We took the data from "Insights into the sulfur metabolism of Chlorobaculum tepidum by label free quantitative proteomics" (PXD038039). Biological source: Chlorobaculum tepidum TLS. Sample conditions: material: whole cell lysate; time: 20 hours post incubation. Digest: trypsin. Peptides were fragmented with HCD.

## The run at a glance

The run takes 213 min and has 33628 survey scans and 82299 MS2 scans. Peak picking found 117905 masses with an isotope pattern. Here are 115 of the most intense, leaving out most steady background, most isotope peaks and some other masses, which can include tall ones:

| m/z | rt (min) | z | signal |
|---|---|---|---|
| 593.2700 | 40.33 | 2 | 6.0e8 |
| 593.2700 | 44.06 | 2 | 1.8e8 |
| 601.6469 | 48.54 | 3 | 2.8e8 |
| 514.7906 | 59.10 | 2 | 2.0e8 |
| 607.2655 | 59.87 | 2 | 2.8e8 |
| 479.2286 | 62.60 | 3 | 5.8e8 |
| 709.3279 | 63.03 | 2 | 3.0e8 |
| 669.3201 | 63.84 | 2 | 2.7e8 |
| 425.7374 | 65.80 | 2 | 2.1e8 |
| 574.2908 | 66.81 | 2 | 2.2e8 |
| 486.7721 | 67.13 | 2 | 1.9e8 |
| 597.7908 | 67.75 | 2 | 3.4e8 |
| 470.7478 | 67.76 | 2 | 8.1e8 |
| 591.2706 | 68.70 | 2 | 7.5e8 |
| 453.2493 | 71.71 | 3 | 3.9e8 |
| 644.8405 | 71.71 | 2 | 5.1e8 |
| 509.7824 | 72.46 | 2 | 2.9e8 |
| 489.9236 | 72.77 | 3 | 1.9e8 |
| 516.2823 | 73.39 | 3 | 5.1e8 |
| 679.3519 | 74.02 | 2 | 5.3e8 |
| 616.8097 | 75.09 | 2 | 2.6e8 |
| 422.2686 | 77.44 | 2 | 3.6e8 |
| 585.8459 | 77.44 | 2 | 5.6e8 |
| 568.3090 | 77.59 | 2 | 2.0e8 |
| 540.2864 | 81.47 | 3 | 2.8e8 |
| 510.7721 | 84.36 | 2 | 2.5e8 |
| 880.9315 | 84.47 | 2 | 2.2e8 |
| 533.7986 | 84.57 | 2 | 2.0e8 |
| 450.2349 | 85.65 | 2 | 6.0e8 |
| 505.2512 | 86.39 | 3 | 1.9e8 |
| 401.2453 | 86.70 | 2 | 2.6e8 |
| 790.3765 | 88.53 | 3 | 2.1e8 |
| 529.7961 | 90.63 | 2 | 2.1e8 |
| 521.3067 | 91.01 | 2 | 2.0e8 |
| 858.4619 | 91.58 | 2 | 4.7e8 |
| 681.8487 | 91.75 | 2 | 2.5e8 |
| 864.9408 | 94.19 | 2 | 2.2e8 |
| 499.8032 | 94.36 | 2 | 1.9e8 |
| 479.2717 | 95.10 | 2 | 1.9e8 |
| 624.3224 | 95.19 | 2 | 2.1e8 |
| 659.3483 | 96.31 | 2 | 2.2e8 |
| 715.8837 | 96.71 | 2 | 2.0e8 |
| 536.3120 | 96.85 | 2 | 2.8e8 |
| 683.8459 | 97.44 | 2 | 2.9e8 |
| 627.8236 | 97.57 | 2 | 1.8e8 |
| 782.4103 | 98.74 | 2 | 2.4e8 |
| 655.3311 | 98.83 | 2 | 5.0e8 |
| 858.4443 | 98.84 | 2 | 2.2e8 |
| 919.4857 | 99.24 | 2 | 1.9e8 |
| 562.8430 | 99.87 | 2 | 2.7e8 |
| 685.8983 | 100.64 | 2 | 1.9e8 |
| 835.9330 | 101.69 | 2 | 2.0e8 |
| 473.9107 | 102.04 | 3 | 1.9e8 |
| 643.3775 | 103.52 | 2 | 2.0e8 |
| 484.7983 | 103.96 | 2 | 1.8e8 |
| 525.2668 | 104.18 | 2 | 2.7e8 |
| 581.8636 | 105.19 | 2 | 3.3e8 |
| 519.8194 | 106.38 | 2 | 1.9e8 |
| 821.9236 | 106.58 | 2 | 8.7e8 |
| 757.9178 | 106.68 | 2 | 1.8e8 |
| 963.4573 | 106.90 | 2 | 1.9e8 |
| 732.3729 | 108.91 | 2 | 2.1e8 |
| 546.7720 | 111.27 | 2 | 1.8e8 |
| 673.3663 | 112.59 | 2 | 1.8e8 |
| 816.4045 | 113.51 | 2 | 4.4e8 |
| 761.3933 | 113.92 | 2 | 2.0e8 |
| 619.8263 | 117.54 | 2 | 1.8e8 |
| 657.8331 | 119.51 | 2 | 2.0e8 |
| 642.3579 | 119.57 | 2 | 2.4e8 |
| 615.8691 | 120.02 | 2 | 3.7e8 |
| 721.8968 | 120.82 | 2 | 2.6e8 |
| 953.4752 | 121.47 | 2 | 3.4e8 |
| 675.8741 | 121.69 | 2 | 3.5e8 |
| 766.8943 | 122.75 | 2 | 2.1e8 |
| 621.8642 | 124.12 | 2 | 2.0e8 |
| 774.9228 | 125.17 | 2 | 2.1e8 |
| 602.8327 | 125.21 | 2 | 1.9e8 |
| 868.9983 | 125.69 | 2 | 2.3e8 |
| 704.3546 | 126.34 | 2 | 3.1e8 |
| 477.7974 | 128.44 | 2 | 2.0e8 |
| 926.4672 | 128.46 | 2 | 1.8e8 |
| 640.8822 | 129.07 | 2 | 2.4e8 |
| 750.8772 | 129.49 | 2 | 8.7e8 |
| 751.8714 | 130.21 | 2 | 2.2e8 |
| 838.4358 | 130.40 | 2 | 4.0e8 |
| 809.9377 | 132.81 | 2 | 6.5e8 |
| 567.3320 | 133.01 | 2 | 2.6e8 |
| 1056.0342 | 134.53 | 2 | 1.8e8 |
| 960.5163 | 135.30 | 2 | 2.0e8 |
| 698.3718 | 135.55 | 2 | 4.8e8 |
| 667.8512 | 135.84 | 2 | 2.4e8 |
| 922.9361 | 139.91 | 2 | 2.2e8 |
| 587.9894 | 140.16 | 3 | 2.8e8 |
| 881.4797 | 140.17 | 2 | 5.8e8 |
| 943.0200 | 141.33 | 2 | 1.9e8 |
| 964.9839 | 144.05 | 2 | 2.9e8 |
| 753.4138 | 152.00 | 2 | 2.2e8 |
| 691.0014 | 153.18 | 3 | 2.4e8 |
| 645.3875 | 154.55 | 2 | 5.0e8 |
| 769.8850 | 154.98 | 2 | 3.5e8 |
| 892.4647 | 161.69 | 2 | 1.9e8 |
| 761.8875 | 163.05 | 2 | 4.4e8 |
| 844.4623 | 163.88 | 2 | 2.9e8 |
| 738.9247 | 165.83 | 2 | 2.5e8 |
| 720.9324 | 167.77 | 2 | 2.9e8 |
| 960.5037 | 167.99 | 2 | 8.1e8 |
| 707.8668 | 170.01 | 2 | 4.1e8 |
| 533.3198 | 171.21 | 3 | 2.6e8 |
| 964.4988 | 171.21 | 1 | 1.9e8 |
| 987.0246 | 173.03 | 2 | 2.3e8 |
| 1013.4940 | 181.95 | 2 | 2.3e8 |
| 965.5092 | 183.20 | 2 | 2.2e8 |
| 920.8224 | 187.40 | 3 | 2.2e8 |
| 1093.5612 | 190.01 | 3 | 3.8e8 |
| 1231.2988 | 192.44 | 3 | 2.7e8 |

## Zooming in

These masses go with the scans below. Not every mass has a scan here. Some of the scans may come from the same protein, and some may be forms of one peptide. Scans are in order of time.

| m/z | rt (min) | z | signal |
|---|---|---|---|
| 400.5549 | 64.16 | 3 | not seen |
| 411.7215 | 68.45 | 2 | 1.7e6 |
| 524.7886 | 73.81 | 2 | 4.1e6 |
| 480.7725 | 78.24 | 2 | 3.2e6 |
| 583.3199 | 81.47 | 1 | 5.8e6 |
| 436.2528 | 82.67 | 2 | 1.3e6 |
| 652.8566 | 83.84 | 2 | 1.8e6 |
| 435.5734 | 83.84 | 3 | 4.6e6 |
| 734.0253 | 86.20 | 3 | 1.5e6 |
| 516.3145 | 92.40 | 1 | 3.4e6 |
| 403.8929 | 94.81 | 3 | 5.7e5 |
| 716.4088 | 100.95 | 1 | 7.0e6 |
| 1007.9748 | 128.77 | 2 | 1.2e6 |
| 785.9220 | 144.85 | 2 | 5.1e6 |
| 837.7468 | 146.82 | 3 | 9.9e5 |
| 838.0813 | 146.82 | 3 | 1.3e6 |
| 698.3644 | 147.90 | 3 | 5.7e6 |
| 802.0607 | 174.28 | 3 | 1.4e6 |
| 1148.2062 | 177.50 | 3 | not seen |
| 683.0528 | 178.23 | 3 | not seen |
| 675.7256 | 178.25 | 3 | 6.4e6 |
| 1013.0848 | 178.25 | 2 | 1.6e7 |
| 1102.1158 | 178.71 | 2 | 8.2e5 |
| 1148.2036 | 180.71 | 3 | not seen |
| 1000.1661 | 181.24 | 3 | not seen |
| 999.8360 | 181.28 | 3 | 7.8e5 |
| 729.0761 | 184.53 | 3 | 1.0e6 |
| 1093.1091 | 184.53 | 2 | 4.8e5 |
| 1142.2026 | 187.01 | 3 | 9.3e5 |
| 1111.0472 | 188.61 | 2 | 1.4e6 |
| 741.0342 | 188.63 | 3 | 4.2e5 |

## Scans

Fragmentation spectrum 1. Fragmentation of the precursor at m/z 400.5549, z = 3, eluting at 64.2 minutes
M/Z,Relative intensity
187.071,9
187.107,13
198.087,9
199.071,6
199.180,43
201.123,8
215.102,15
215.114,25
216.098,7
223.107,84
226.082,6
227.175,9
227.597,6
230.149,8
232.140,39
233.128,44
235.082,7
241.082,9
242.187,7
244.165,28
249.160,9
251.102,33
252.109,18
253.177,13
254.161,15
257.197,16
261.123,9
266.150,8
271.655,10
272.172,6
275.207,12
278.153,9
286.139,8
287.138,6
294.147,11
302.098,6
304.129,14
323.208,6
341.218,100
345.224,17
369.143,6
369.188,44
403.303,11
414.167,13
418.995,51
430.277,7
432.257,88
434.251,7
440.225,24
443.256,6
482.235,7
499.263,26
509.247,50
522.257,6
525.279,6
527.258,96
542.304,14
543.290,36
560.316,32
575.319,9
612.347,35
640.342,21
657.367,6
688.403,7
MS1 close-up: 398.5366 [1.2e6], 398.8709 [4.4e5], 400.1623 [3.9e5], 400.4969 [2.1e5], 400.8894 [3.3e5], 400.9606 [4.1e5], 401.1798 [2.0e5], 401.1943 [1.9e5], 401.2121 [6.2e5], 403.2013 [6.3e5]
Fragment matches:
232.140: y2 +GR
345.224: y3 +I
432.257: y4 +S
560.316: y5 +Q
254.161: b2 +RP
369.188: b3 +D
440.225: b4 +A
527.258: b5 +S
640.342: b6 +L
215.114: y2-NH3
542.304: y5-H2O
543.290: y5-NH3
271.655: y5-H2O++
509.247: b5-H2O
499.263: a5
612.347: a6
Ranking: {"RPDASLQSIGR": 0.99}

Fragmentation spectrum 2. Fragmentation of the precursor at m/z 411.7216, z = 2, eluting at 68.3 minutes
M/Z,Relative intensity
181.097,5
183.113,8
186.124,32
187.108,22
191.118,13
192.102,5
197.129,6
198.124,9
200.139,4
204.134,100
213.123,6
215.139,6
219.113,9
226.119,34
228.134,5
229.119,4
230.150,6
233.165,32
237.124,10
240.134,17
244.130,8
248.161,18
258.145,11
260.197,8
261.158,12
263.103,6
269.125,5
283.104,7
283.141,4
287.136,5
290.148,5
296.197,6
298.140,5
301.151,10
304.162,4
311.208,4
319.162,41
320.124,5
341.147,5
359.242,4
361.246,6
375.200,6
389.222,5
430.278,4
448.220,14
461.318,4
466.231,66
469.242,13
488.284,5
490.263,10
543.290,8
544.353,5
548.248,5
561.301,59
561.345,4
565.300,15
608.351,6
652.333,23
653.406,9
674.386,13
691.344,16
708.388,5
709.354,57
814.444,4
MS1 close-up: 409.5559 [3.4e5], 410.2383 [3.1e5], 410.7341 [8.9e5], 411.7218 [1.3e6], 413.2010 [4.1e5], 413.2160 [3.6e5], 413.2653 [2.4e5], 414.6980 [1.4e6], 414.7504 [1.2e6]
Fragment matches:
204.134: y2 +GK
319.162: y3 +D
466.231: y4 +F
565.300: y5 +V
652.333: y6 +S
709.354: y7 +G
258.145: b3 +LGS
186.124: y2-H2O
187.108: y2-NH3
301.151: y3-H2O
448.220: y4-H2O
691.344: y7-H2O
240.134: b3-H2O
230.150: a3
226.119: internal GSV-H2O
244.130: internal GSV
263.103: internal FD
320.124: internal FDG
Ranking: {"LGSVFDGK": 0.99}

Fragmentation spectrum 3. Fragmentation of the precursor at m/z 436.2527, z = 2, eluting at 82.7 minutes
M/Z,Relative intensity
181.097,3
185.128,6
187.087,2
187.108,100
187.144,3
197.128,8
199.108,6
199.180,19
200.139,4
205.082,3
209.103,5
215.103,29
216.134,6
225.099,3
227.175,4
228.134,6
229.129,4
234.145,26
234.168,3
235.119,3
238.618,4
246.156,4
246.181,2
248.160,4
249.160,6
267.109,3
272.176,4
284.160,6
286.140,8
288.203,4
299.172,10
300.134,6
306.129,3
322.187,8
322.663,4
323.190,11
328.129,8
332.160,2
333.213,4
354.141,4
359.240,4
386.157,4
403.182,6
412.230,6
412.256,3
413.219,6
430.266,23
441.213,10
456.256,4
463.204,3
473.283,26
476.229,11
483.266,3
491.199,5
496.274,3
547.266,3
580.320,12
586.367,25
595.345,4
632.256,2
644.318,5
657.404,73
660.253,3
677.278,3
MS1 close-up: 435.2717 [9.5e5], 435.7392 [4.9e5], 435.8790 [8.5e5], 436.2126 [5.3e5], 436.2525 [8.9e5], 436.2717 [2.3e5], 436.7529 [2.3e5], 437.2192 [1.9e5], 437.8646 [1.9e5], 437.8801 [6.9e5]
Fragment matches:
246.156: y2 +AR
359.240: y3 +I
473.283: y4 +N
586.367: y5 +L
657.404: y6 +A
215.103: b2 +DV
286.140: b3 +A
229.129: y2-NH3
456.256: y4-NH3
187.108: a2
185.128: internal AL
200.139: internal LN-CO
228.134: internal LN
299.172: internal ALN
412.256: internal ALNI
Ranking: {"DVALNIAR": 0.99}

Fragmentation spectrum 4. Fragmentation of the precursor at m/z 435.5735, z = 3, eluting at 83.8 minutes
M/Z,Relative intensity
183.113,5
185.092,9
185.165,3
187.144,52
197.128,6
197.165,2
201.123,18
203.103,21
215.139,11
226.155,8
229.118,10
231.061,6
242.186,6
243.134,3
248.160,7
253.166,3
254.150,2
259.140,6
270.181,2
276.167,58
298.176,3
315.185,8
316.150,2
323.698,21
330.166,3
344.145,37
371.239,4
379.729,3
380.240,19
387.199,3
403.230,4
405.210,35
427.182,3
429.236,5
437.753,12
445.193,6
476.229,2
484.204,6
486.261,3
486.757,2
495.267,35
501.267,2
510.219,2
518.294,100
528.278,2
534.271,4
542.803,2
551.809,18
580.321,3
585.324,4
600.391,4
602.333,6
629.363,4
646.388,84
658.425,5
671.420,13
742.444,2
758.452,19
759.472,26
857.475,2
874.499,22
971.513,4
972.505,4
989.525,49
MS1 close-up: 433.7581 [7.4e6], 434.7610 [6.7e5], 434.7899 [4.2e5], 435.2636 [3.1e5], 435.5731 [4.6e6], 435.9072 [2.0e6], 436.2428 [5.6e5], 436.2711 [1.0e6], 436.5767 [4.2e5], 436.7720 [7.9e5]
Fragment matches:
276.167: y2 +TR
405.210: y3 +E
518.294: y4 +I
646.388: y5 +K
323.698: y5++
759.472: y6 +I
380.240: y6++
874.499: y7 +D
437.753: y7++
989.525: y8 +D
495.267: y8++
551.809: y9++ +I
602.333: y10++ +T
203.103: b2 +TT
259.140: y2-NH3
387.199: y3-H2O
501.267: y4-NH3
629.363: y5-NH3
315.185: y5-NH3++
742.444: y6-NH3
371.239: y6-H2O++
857.475: y7-NH3
429.236: y7-NH3++
971.513: y8-H2O
972.505: y8-NH3
486.261: y8-H2O++
486.757: y8-NH3++
542.803: y9-H2O++
185.092: b2-H2O
298.176: b3-H2O
187.144: internal TI-CO
197.128: internal TI-H2O
201.123: internal ID-CO
215.139: internal TI
229.118: internal ID
231.061: internal DD
242.186: internal IK
243.134: internal IE
330.166: internal TID
344.145: internal IDD
445.193: internal TIDD
Ranking: {"TTIDDIKIETR": 0.99}

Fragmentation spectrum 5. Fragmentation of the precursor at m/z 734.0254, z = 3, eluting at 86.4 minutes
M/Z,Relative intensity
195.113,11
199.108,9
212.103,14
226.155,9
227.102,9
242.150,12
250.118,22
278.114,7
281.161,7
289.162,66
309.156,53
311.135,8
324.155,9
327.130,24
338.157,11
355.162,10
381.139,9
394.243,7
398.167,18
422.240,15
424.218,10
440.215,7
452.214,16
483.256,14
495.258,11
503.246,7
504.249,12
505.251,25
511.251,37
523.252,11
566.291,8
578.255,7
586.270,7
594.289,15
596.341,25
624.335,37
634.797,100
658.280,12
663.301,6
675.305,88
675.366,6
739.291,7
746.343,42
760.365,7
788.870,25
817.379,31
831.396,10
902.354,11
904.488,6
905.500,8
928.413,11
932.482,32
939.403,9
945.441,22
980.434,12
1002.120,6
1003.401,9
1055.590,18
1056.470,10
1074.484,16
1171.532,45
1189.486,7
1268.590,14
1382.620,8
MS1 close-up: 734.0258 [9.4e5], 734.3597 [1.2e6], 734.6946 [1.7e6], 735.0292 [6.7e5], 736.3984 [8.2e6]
Fragment matches:
289.162: y2 +NR
578.255: y5 +SSD
675.305: y6 +P
338.157: y6++
746.343: y7 +A
817.379: y8 +A
945.441: y9 +Q
1074.484: y10 +E
1171.532: y11 +P
586.270: y11++
1268.590: y12 +P
634.797: y12++
1382.620: y13 +N
788.870: y15++ +PP
440.215: b4
511.251: b5 +A
624.335: b6 +L
932.482: b9 +PPN
658.280: y6-NH3
928.413: y9-NH3
1056.470: y10-H2O
483.256: a5
596.341: a6
904.488: a9
195.113: internal PP
199.108: internal PE-CO
212.103: internal PN
227.102: internal PE
309.156: internal PPN
324.155: internal PPE
327.130: internal PND
355.162: internal PEQ
398.167: internal PNDA
422.240: internal LPPN
452.214: internal PPEQ
523.252: internal PPEQA
594.289: internal PPEQAA
Ranking: {"LPNDALPPNPPEQAAPSSDNR": 0.99}

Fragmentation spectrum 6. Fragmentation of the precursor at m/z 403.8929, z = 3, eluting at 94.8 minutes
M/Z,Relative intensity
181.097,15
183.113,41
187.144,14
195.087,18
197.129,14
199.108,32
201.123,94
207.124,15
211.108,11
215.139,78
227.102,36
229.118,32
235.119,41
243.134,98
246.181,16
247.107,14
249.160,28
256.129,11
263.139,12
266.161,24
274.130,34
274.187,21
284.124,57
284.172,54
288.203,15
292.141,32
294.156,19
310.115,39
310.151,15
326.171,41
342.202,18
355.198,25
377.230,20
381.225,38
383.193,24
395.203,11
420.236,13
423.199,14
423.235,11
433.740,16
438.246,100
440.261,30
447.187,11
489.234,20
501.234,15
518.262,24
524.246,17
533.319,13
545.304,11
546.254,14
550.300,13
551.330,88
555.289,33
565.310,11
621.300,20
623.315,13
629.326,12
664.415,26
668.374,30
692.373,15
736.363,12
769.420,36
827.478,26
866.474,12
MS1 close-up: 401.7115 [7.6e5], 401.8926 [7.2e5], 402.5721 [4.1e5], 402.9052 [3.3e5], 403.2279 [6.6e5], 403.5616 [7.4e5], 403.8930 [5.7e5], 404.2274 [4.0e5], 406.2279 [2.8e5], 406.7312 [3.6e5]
Fragment matches:
284.172: y2 +HK
381.225: y3 +P
438.246: y4 +G
551.330: y5 +L
664.415: y6 +I
827.478: y7 +Y
284.124: b3 +GPE
383.193: b4 +V
546.254: b5 +Y
266.161: y2-H2O
420.236: y4-H2O
256.129: a3
355.198: a4
518.262: a5
292.141: internal GPH
326.171: internal PEV
489.234: internal PEVY
Ranking: {"GPEVYILGPHK": 0.99}
Another precursor seems to contribute: IEVPTLDGHVK (3+, m/z 403.23): b2 243.134, y2 246.181, b3 342.202, y4 440.261, y5 555.289, y6 668.374, y7 769.420, y8 866.474

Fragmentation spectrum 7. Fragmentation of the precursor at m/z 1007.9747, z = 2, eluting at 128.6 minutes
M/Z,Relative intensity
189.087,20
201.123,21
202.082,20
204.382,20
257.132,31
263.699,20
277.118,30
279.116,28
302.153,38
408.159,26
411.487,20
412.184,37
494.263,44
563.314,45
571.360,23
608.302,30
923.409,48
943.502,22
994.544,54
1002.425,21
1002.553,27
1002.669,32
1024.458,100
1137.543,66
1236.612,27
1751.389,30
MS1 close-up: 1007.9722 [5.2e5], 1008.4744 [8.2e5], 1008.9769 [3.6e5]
Fragment matches:
494.263: y4
608.302: y5 +N
923.409: y8 +GEE
1024.458: y9 +T
1137.543: y10 +I
1236.612: y11 +V
302.153: b3 +VAM
202.082: internal NS
277.118: internal FE
279.116: internal MF
408.159: internal MFE
Ranking: {"VAMFENSVITGEENFAEK": 0.90}

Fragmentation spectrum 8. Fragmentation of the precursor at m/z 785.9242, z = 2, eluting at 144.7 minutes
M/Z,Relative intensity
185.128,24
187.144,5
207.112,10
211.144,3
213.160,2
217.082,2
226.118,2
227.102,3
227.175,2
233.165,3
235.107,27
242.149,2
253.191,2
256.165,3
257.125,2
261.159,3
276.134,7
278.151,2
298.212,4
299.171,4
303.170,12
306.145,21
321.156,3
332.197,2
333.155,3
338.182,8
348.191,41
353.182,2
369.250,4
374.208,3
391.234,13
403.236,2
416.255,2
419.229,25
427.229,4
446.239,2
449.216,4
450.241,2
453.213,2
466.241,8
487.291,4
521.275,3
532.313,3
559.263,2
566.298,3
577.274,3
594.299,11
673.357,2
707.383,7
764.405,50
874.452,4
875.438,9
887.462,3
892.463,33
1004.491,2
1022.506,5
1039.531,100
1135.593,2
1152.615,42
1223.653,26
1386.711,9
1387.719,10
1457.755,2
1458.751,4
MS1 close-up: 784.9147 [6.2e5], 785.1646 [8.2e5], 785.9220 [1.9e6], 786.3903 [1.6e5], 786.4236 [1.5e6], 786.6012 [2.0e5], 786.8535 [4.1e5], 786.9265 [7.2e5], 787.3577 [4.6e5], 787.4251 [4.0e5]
Fragment matches:
338.182: y2 +YR
466.241: y3 +Q
594.299: y4 +Q
707.383: y5 +L
764.405: y6 +G
892.463: y7 +Q
1039.531: y8 +F
1152.615: y9 +I
1223.653: y10 +A
1386.711: y11 +Y
1457.755: y12 +A
185.128: b2 +IA
348.191: b3 +Y
419.229: b4 +A
532.313: b5 +I
321.156: y2-NH3
449.216: y3-NH3
577.274: y4-NH3
875.438: y7-NH3
1022.506: y8-NH3
1135.593: y9-NH3
391.234: a4
207.112: internal AY-CO
233.165: internal IF-CO
235.107: internal AY
242.149: internal LQ
257.125: internal QQ
261.159: internal IF
276.134: internal FQ
299.171: internal QGL
306.145: internal AYA
332.197: internal AIF
333.155: internal FQG
427.229: internal QGLQ
446.239: internal IFQG
1387.719: y11 isotope
1458.751: y12 isotope
Ranking: {"IAYAIFQGLQQYR": 0.99}

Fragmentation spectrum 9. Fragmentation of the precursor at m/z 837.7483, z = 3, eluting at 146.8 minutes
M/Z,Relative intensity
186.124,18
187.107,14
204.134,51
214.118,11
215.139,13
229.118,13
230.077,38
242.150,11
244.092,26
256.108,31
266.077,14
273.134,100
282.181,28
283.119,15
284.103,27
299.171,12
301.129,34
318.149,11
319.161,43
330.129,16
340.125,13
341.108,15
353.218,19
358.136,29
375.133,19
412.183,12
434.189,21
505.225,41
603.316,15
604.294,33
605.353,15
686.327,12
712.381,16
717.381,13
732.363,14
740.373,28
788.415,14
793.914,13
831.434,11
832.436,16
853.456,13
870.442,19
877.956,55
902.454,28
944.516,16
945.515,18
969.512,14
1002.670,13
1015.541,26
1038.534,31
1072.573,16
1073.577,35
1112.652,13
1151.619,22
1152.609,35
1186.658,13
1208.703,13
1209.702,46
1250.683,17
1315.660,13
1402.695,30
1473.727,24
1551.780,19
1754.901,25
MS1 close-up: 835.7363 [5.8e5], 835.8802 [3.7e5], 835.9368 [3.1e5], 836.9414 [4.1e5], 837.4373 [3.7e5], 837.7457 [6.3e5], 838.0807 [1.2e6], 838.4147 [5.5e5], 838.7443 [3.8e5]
Fragment matches:
204.134: y2 +GK
319.161: y3 +D
434.189: y4 +D
505.225: y5 +A
604.294: y6 +V
717.381: y7 +I
788.415: y8 +A
902.454: y9 +N
1015.541: y10 +L
1152.609: y11 +H
1315.660: y12 +Y
1402.695: y13 +S
1473.727: y14 +A
793.914: y15++ +I
1754.901: y17 +PA
877.956: y17++
301.129: b2 +NW
186.124: y2-H2O
187.107: y2-NH3
283.119: b2-H2O
284.103: b2-NH3
273.134: a2
214.118: internal NV
230.077: internal DN
244.092: internal QD
282.181: internal PAI
299.171: internal LNA
353.218: internal PAIA
358.136: internal QDN
Ranking: {"NWQDNVPAIASYHLNAIVADDGK": 0.99}
Another precursor seems to contribute: MDQLIQLVEATQQR (2+, m/z 836.94): b3 375.133, y5 603.316, y6 732.363, y7 831.434, y8 944.516, y9 1072.573

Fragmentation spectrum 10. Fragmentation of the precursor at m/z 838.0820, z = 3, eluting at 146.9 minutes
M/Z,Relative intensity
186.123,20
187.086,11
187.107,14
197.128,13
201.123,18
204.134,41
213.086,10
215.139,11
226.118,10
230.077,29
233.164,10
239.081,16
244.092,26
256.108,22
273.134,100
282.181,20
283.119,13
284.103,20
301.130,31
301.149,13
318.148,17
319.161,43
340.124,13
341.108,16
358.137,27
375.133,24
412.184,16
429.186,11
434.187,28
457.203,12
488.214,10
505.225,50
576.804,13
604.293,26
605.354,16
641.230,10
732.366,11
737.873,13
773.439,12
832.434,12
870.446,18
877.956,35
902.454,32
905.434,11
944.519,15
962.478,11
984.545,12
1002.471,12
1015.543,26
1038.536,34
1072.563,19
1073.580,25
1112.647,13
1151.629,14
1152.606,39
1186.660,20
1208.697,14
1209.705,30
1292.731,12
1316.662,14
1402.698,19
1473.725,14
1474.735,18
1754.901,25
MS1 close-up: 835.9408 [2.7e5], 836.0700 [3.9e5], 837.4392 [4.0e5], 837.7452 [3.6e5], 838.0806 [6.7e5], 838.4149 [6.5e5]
Fragment matches:
204.134: y2 +GK
319.161: y3 +D
434.187: y4 +D
505.225: y5 +A
604.293: y6 +V
902.454: y9 +NAI
1015.543: y10 +L
1152.606: y11 +H
576.804: y11++
1402.698: y13 +SY
1473.725: y14 +A
1754.901: y17 +PAI
877.956: y17++
301.130: b2 +NW
429.186: b3 +Q
186.123: y2-H2O
187.107: y2-NH3
301.149: y3-H2O
283.119: b2-H2O
284.103: b2-NH3
641.230: b5-NH3
273.134: a2
197.128: internal VP
230.077: internal DN
244.092: internal QD
282.181: internal PAI
358.137: internal QDN
457.203: internal QDNV
1474.735: y14 isotope
Ranking: {"NWQDNVPAIASYHLNAIVADDGK with an M+1 precursor": 0.98}

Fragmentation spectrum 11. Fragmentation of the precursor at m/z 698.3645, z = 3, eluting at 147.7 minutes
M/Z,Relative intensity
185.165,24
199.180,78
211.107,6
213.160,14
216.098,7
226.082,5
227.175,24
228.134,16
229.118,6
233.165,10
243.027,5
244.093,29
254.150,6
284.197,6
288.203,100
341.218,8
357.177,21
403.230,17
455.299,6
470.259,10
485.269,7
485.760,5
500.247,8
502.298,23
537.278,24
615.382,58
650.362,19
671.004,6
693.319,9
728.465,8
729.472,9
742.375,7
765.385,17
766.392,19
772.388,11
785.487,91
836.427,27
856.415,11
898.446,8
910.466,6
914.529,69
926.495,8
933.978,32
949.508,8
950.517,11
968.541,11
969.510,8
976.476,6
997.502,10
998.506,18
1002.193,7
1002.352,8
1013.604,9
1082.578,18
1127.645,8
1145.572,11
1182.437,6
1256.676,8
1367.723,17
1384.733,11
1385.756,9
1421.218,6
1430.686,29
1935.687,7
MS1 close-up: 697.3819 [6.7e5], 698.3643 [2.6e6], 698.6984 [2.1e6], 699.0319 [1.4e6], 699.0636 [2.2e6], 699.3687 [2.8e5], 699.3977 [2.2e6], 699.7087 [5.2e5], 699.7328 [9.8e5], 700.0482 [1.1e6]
Fragment matches:
537.278: y5
650.362: y6 +I
765.385: y7 +D
836.427: y8 +A
949.508: y9 +L
228.134: b2 +VQ
898.446: b9
997.502: b10 +V
211.107: b2-NH3
969.510: a10
Ranking: {"VQGSTRPDGVFLADIGSFAR": 0.90}
Another precursor seems to contribute: IINELKQENVEGIIVDLR (3+, m/z 699.06): b2 227.175, y2 288.203, b3 341.218, y3 403.230, b4 470.259, y4 502.298, y5 615.382, y6 728.465, y7 785.487, y8 914.529, b8 968.541, y9 1013.604, b9 1082.578, y10 1127.645, y11 1256.676, b12 1367.723, y12 1384.733

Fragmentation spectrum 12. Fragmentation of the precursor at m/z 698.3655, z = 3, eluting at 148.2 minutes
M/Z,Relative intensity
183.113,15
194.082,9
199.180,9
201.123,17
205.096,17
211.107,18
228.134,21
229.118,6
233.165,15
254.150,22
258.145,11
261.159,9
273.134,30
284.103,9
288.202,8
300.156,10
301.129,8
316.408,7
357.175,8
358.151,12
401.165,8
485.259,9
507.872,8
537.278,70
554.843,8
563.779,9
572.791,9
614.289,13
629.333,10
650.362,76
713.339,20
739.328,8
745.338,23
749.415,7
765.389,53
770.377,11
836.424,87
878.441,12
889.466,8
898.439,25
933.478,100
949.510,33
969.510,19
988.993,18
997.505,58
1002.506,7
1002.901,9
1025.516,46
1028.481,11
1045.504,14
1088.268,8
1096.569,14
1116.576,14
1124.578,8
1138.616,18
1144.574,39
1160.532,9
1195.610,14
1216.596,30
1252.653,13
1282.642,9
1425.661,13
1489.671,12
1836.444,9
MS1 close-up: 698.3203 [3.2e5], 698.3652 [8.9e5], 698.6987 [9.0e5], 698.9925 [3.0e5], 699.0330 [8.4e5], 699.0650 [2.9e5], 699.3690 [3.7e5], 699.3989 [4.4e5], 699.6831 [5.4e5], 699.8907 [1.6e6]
The same precursor as scan 11. Recurring here: that scan's b2, b9, b10, y5, y6, y7, y8 and y9.
Fragment matches:
537.278: y5
650.362: y6 +I
765.389: y7 +D
836.424: y8 +A
949.510: y9 +L
1096.569: y10 +F
933.478: y18++
228.134: b2 +VQ
629.333: b6
898.439: b9 +PDG
997.505: b10 +V
1144.574: b11 +F
572.791: b11++
988.993: y19-NH3++
211.107: b2-NH3
969.510: a10
1116.576: a11
201.123: internal DI-CO
229.118: internal DI
233.165: internal FL-CO
258.145: internal IGS
261.159: internal FL
300.156: internal LAD
357.175: internal ADIG
Ranking: {"VQGSTRPDGVFLADIGSFAR": 0.99}

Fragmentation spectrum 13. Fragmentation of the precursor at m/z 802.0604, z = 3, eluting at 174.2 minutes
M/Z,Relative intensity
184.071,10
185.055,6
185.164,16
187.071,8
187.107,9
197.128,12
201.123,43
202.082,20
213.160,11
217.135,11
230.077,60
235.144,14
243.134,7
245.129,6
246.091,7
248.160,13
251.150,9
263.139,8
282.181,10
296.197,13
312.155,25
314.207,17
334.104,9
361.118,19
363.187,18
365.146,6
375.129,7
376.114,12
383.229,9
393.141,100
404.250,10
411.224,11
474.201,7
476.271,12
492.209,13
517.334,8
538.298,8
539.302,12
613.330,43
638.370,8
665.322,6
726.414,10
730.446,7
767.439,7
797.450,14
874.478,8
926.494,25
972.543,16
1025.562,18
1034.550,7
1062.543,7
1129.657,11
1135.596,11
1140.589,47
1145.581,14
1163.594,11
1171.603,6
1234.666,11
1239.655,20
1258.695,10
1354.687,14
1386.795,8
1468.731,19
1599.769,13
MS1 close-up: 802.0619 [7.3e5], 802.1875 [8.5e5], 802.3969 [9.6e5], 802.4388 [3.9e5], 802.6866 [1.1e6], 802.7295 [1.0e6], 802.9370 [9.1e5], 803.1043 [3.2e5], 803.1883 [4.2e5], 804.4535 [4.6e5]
Fragment matches:
363.187: y3 +SEK
476.271: y4 +L
613.330: y5 +H
726.414: y6 +I
797.450: y7 +A
926.494: y8 +E
1025.562: y9 +V
1140.589: y10 +D
1239.655: y11 +V
1354.687: y12 +D
1468.731: y13 +N
1599.769: y14 +M
230.077: b2 +ND
393.141: b3 +Y
492.209: b4 +V
375.129: b3-H2O
376.114: b3-NH3
474.201: b4-H2O
202.082: a2
365.146: a3
185.164: internal VI-CO
201.123: internal IS
213.160: internal VI
235.144: internal YV-CO
246.091: internal MN
251.150: internal IH
263.139: internal YV
296.197: internal ISI-H2O
314.207: internal ISI
361.118: internal MND
Ranking: {"NDYVISIMNDVDVEAIHLSEK": 0.99}

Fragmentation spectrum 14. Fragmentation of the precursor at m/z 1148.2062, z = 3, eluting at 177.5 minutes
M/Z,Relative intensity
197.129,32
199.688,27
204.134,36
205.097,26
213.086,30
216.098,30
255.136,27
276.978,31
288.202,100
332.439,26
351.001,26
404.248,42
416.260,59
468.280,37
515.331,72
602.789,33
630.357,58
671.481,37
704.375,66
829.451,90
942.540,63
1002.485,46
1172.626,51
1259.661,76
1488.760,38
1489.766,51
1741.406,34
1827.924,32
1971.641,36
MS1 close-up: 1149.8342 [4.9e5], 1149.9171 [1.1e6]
Fragment matches:
416.260: y3 +LQR
515.331: y4 +V
630.357: y5 +D
829.451: y7 +AQ
942.540: y8 +L
1172.626: y10 +TE
1259.661: y11 +S
1488.760: y13 +TQ
205.097: b2 +GF
216.098: internal QS
1489.766: y13 isotope
Ranking: {"GFSDEYLIM[Oxidation]SSMAQSAFATQSTELAQDVLQR with an M+2 precursor": 0.55, "GFSDEYLIMSSM[Oxidation]AQSAFATQSTELAQDVLQR with an M+2 precursor": 0.35}

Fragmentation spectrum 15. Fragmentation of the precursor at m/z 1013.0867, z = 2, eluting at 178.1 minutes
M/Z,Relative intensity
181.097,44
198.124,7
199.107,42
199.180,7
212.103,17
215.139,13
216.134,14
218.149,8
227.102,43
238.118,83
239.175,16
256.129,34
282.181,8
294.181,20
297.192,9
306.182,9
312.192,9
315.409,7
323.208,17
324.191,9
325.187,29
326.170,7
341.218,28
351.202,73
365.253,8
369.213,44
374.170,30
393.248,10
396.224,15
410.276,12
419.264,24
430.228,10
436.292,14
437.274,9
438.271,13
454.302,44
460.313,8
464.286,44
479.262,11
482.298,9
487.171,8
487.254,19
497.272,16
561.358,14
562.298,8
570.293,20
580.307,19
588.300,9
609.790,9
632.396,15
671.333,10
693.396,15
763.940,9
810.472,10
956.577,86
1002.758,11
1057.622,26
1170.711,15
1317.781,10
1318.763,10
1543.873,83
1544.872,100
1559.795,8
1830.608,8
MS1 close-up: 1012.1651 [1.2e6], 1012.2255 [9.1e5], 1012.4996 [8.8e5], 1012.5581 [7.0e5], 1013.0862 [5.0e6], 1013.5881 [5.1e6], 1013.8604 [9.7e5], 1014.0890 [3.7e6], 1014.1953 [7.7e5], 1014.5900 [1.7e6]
Fragment matches:
460.313: y4
561.358: y5 +T
632.396: y6 +A
956.577: y9 +PNI
1057.622: y10 +T
1170.711: y11 +L
1317.781: y12 +F
1543.873: y14 +PE
369.213: b4
482.298: b5 +L
351.202: b4-H2O
464.286: b5-H2O
341.218: a4
454.302: a5
238.118: internal GPT-H2O
256.129: internal GPT
294.181: internal PTL-H2O
312.192: internal PTL
325.187: internal PNI
374.170: internal PEF
396.224: internal PNIA
487.254: internal LPEF
497.272: internal PNIAT
588.300: internal PEFLT
1544.872: y14 isotope
Ranking: {"LGPTLPEFLTPNIATTLVK": 0.99}

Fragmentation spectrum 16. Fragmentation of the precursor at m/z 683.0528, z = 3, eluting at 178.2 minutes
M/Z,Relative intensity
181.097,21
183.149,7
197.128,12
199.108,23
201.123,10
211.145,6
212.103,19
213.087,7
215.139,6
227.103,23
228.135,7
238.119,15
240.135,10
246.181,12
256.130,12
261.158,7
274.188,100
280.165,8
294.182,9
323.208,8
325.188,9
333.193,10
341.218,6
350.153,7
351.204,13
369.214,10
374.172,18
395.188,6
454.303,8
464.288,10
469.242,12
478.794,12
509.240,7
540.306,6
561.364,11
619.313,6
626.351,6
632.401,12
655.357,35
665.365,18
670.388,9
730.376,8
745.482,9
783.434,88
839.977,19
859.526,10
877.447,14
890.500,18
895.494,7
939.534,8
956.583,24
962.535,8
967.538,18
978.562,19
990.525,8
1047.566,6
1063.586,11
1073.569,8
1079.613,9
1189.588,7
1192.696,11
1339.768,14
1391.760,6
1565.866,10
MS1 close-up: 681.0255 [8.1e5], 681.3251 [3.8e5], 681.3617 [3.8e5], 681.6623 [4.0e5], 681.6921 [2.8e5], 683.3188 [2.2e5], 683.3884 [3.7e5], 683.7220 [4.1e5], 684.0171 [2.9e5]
Fragment matches: no ion series assigned
Ranking: not identified

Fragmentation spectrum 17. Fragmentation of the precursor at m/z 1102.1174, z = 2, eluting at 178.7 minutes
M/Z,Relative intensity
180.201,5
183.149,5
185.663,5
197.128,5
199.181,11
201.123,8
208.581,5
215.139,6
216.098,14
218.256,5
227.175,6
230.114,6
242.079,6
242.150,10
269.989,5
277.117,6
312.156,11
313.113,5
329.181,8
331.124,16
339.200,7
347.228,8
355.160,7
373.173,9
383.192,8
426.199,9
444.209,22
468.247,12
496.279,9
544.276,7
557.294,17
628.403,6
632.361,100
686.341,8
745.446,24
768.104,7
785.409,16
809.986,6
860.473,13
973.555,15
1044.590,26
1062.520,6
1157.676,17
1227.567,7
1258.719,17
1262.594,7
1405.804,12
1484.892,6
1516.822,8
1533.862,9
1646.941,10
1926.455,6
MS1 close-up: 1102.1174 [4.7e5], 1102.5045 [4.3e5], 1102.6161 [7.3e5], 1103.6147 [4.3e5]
Fragment matches:
347.228: y3 +SIK
632.361: y6 +PTS
745.446: y7 +I
860.473: y8 +D
973.555: y9 +L
1044.590: y10 +A
1157.676: y11 +I
1258.719: y12 +T
1405.804: y13 +F
1533.862: y14 +Q
1646.941: y15 +L
227.175: b2 +LL
557.294: b6
1516.822: y14-NH3
468.247: b5-H2O
199.181: a2
197.128: internal TI-H2O
201.123: internal SI
215.139: internal TI
216.098: internal SGA
242.150: internal LQ
329.181: internal SGAL
331.124: internal DSGA
373.173: internal LDSG
Ranking: {"LLDSGALQFTIALDIPTSSIK": 0.99}

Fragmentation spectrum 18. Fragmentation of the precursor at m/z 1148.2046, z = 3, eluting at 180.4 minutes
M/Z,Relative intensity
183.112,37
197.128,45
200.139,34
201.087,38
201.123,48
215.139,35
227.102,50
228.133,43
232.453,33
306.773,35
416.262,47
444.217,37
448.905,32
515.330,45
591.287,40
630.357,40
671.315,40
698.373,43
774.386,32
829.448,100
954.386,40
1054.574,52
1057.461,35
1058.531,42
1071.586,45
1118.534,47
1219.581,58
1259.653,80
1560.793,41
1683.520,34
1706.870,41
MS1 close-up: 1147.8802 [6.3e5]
Fragment matches:
416.262: y3 +LQR
515.330: y4 +V
630.357: y5 +D
829.448: y7 +AQ
1071.586: y9 +EL
1259.653: y11 +ST
1706.870: y15
Ranking: {"GFSDEYLIM[Oxidation]SSMAQSAFATQSTELAQDVLQR with an M+2 precursor": 0.35, "GFSDEYLIMSSM[Oxidation]AQSAFATQSTELAQDVLQR with an M+2 precursor": 0.20}

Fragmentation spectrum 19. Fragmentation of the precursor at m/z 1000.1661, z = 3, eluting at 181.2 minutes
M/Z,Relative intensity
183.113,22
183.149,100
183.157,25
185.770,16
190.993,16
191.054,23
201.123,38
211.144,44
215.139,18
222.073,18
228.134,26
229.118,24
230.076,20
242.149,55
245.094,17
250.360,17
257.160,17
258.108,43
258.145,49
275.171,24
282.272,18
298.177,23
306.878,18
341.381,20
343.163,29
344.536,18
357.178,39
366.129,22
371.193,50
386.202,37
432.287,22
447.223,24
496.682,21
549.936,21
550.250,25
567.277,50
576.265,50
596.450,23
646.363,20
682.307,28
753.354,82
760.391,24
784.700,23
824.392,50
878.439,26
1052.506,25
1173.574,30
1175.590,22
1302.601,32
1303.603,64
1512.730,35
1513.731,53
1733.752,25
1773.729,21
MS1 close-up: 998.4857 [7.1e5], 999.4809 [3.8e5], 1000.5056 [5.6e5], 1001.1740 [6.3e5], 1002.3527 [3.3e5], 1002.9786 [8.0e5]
Fragment matches:
275.171: y2 +QK
567.277: y4 +YE
753.354: y5 +W
824.392: y6 +A
1052.506: y8 +DI
1302.601: y10 +SY
1512.730: y12 +PI
242.149: b2 +LQ
371.193: b3 +E
257.160: y2-H2O
258.145: y2-NH3
386.202: y3-H2O
550.250: y4-NH3
298.177: internal PIS
343.163: internal IND
357.178: internal QEV
366.129: internal SYD
447.223: internal FGLE
576.265: internal PISYD
1303.603: y10 isotope
1513.731: y12 isotope
Ranking: {"LQEVFGLENINDLPISYDIAWYEQK with an M+1 precursor": 0.75, "LQEVFGLENIN[Deamidated]DLPISYDIAWYEQK": 0.10, "LQEVFGLEN[Deamidated]INDLPISYDIAWYEQK": 0.05}

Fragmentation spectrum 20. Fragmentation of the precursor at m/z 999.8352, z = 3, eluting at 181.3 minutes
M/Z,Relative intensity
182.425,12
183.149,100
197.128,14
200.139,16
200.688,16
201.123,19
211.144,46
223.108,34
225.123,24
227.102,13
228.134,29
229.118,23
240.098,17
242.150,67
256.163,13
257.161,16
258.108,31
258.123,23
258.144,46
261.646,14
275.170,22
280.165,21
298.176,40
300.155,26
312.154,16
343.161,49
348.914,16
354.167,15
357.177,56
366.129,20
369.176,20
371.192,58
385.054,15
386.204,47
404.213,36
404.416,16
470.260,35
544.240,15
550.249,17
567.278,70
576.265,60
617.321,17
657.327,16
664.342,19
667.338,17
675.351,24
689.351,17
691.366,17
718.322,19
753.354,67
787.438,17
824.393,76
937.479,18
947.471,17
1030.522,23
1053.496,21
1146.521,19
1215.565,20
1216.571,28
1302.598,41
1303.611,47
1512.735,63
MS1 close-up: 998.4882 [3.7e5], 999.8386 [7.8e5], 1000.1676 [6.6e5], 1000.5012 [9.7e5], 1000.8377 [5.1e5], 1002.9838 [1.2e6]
Fragment matches:
275.170: y2 +QK
404.213: y3 +E
567.278: y4 +Y
753.354: y5 +W
824.393: y6 +A
937.479: y7 +I
1215.565: y9 +YD
1302.598: y10 +S
1512.735: y12 +PI
242.150: b2 +LQ
371.192: b3 +E
470.260: b4 +V
787.438: b7 +FGL
1030.522: b9 +EN
257.161: y2-H2O
258.144: y2-NH3
386.204: y3-H2O
550.249: y4-NH3
225.123: b2-NH3
354.167: b3-NH3
657.327: b6-NH3
183.149: internal LP-CO
200.139: internal NI-CO
201.123: internal IS
211.144: internal LP
228.134: internal NI
229.118: internal EV
240.098: internal QE-H2O
258.108: internal QE
258.123: internal AW
280.165: internal PIS-H2O
298.176: internal PIS
300.155: internal GLE
343.161: internal IND
357.177: internal QEV
366.129: internal SYD
576.265: internal PISYD
689.351: internal PISYDI
1216.571: y9 isotope
1303.611: y10 isotope
Ranking: {"LQEVFGLENINDLPISYDIAWYEQK": 0.99}

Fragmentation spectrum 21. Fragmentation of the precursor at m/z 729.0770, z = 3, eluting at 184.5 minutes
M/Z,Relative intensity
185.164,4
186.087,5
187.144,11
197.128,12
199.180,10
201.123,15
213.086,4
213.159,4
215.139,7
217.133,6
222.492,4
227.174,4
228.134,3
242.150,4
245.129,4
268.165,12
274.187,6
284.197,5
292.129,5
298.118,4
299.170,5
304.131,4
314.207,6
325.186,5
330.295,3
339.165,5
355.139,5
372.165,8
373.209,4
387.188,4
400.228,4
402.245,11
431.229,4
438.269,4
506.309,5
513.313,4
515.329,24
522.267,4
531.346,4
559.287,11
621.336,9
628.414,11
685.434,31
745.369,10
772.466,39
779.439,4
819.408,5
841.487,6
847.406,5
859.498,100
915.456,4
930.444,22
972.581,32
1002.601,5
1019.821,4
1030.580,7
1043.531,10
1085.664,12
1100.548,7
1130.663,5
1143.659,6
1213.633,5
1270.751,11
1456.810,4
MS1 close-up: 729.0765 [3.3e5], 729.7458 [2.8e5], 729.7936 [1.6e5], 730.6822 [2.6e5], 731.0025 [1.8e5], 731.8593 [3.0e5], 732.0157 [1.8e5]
Fragment matches:
274.187: y2 +VR
402.245: y3 +Q
515.329: y4 +L
628.414: y5 +I
685.434: y6 +G
772.466: y7 +S
859.498: y8 +S
972.581: y9 +L
1085.664: y10 +L
1270.751: y12 +GQ
268.165: b3 +GIP
438.269: b5 +VA
1100.548: b10
1213.633: b11 +L
841.487: y8-H2O
186.087: internal GQ
197.128: internal PV
199.180: internal LL-CO
201.123: internal LS
227.174: internal LL
228.134: internal QV
242.150: internal QL
284.197: internal GIL
292.129: internal YQ
299.170: internal GQL
314.207: internal LLS
372.165: internal QWG
431.229: internal PVAY
559.287: internal PVAYQ
745.369: internal PVAYQW
Ranking: {"GIPVAYQWGQLLSSGILQVR": 0.99}

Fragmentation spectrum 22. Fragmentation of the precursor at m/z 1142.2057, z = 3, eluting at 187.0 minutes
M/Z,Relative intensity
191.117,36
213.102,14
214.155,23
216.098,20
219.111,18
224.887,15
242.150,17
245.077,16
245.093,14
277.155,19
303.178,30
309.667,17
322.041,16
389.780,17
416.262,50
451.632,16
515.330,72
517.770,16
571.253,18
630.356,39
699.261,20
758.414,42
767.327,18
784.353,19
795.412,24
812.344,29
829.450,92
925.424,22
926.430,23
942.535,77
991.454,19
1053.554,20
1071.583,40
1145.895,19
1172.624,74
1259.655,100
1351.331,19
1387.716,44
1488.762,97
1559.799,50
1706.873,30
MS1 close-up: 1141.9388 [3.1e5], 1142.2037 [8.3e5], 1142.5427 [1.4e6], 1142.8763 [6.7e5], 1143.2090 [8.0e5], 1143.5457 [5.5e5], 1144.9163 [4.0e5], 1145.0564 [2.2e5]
Fragment matches:
303.178: y2 +QR
416.262: y3 +L
515.330: y4 +V
630.356: y5 +D
758.414: y6 +Q
829.450: y7 +A
942.535: y8 +L
1071.583: y9 +E
1172.624: y10 +T
1259.655: y11 +S
1387.716: y12 +Q
1488.762: y13 +T
1559.799: y14 +A
1706.873: y15 +F
699.261: b6
812.344: b7 +L
925.424: b8 +I
784.353: a7
191.117: internal AF-CO
214.155: internal LQ-CO
216.098: internal QS
219.111: internal AF
242.150: internal LQ
245.077: internal DE
277.155: internal YL
926.430: b8 isotope
Ranking: {"GFSDEYLIMSSMAQSAFATQSTELAQDVLQR": 0.99}

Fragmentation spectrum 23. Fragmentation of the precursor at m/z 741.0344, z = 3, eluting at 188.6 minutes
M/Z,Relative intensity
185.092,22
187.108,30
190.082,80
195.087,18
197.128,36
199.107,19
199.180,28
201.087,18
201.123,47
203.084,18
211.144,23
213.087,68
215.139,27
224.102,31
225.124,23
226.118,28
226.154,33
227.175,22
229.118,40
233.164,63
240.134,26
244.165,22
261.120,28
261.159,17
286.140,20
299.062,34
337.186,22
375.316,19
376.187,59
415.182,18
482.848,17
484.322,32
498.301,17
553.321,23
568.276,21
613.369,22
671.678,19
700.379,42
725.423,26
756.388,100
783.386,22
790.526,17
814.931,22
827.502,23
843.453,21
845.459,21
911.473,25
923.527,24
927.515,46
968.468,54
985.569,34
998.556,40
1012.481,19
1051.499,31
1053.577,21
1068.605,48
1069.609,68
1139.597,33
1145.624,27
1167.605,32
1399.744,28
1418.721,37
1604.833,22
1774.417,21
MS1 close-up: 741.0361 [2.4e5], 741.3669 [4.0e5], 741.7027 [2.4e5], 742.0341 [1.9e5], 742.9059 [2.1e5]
Fragment matches:
190.082: y2 +GN
261.120: y3 +A
261.159: b2 +LF
376.187: b3 +D
827.502: b7
985.569: b9 +GT
1399.744: b13
700.379: b13++
233.164: a2
Ranking: {"LFDLKPIGTVEADVEAMMAGN": 0.90}

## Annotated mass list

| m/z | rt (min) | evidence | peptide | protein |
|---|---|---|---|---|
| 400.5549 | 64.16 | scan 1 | RPDASLQSIGR | amiB |
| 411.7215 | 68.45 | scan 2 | LGSVFDGK | amiB |
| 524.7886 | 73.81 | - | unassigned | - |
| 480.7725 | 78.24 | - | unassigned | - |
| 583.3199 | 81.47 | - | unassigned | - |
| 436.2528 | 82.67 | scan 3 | DVALNIAR | amiB |
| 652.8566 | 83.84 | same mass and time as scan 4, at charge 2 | TTIDDIKIETR | amiB |
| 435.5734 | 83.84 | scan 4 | TTIDDIKIETR | amiB |
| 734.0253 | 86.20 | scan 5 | LPNDALPPNPPEQAAPSSDNR | amiB |
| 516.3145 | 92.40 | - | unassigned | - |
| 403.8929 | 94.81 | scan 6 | GPEVYILGPHK | amiB |
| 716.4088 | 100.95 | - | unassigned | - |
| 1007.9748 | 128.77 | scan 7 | VAMFENSVITGEENFAEK | amiB |
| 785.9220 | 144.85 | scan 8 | IAYAIFQGLQQYR | amiB |
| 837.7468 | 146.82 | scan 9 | NWQDNVPAIASYHLNAIVADDGK | N-acetyltransferase domain-containing protein (Q8KBQ2) |
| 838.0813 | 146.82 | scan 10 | NWQDNVPAIASYHLNAIVADDGK with an M+1 precursor | N-acetyltransferase domain-containing protein (Q8KBQ2) |
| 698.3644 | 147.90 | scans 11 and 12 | VQGSTRPDGVFLADIGSFAR | amiB |
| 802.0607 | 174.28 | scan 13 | NDYVISIMNDVDVEAIHLSEK | amiB |
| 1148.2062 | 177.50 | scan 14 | GFSDEYLIM[Oxidation]SSMAQSAFATQSTELAQDVLQR with an M+2 precursor (site uncertain) | amiB |
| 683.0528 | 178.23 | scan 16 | unassigned | - |
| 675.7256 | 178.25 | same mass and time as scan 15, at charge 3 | LGPTLPEFLTPNIATTLVK | hcp |
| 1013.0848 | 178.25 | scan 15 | LGPTLPEFLTPNIATTLVK | hcp |
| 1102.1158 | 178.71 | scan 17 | LLDSGALQFTIALDIPTSSIK | amiB |
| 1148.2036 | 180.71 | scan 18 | GFSDEYLIM[Oxidation]SSMAQSAFATQSTELAQDVLQR with an M+2 precursor (only a guess) | amiB, if the peptide is right |
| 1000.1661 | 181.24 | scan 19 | LQEVFGLENINDLPISYDIAWYEQK with an M+1 precursor (uncertain) | hcp |
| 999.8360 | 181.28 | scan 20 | LQEVFGLENINDLPISYDIAWYEQK | hcp |
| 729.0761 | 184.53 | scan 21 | GIPVAYQWGQLLSSGILQVR | N-acetyltransferase domain-containing protein (Q8KBQ2) |
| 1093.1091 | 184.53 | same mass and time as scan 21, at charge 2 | GIPVAYQWGQLLSSGILQVR | N-acetyltransferase domain-containing protein (Q8KBQ2) |
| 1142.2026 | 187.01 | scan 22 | GFSDEYLIMSSMAQSAFATQSTELAQDVLQR | amiB |
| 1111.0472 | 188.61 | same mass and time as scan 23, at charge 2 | LFDLKPIGTVEADVEAMMAGN | hcp |
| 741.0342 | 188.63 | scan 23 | LFDLKPIGTVEADVEAMMAGN | hcp |

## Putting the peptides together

- Scans 1, 2, 3, 4, 5, 6, 7, 8, 11, 12, 13, 14, 17 and 22: 12 peptides of N-acetylmuramoyl-L-alanine amidase (amiB, Q8KGB4). These scans cover residues 17-36, 40-47, 134-165, 175-185, 243-263, 274-294, 337-344, 402-412, 419-436, 439-469 and 522-534 of its 549 residues. Scan 18 may belong here too.
- Scans 9, 10 and 21: 2 peptides of N-acetyltransferase domain-containing protein (CT1733, Q8KBQ2). These scans cover residues 78-97 and 185-207 of its 267 residues.
- Scans 15, 19, 20 and 23: 3 peptides of Hydroxylamine reductase (hcp, Q8KBT4). These scans cover residues 458-482 and 500-539 of its 539 residues.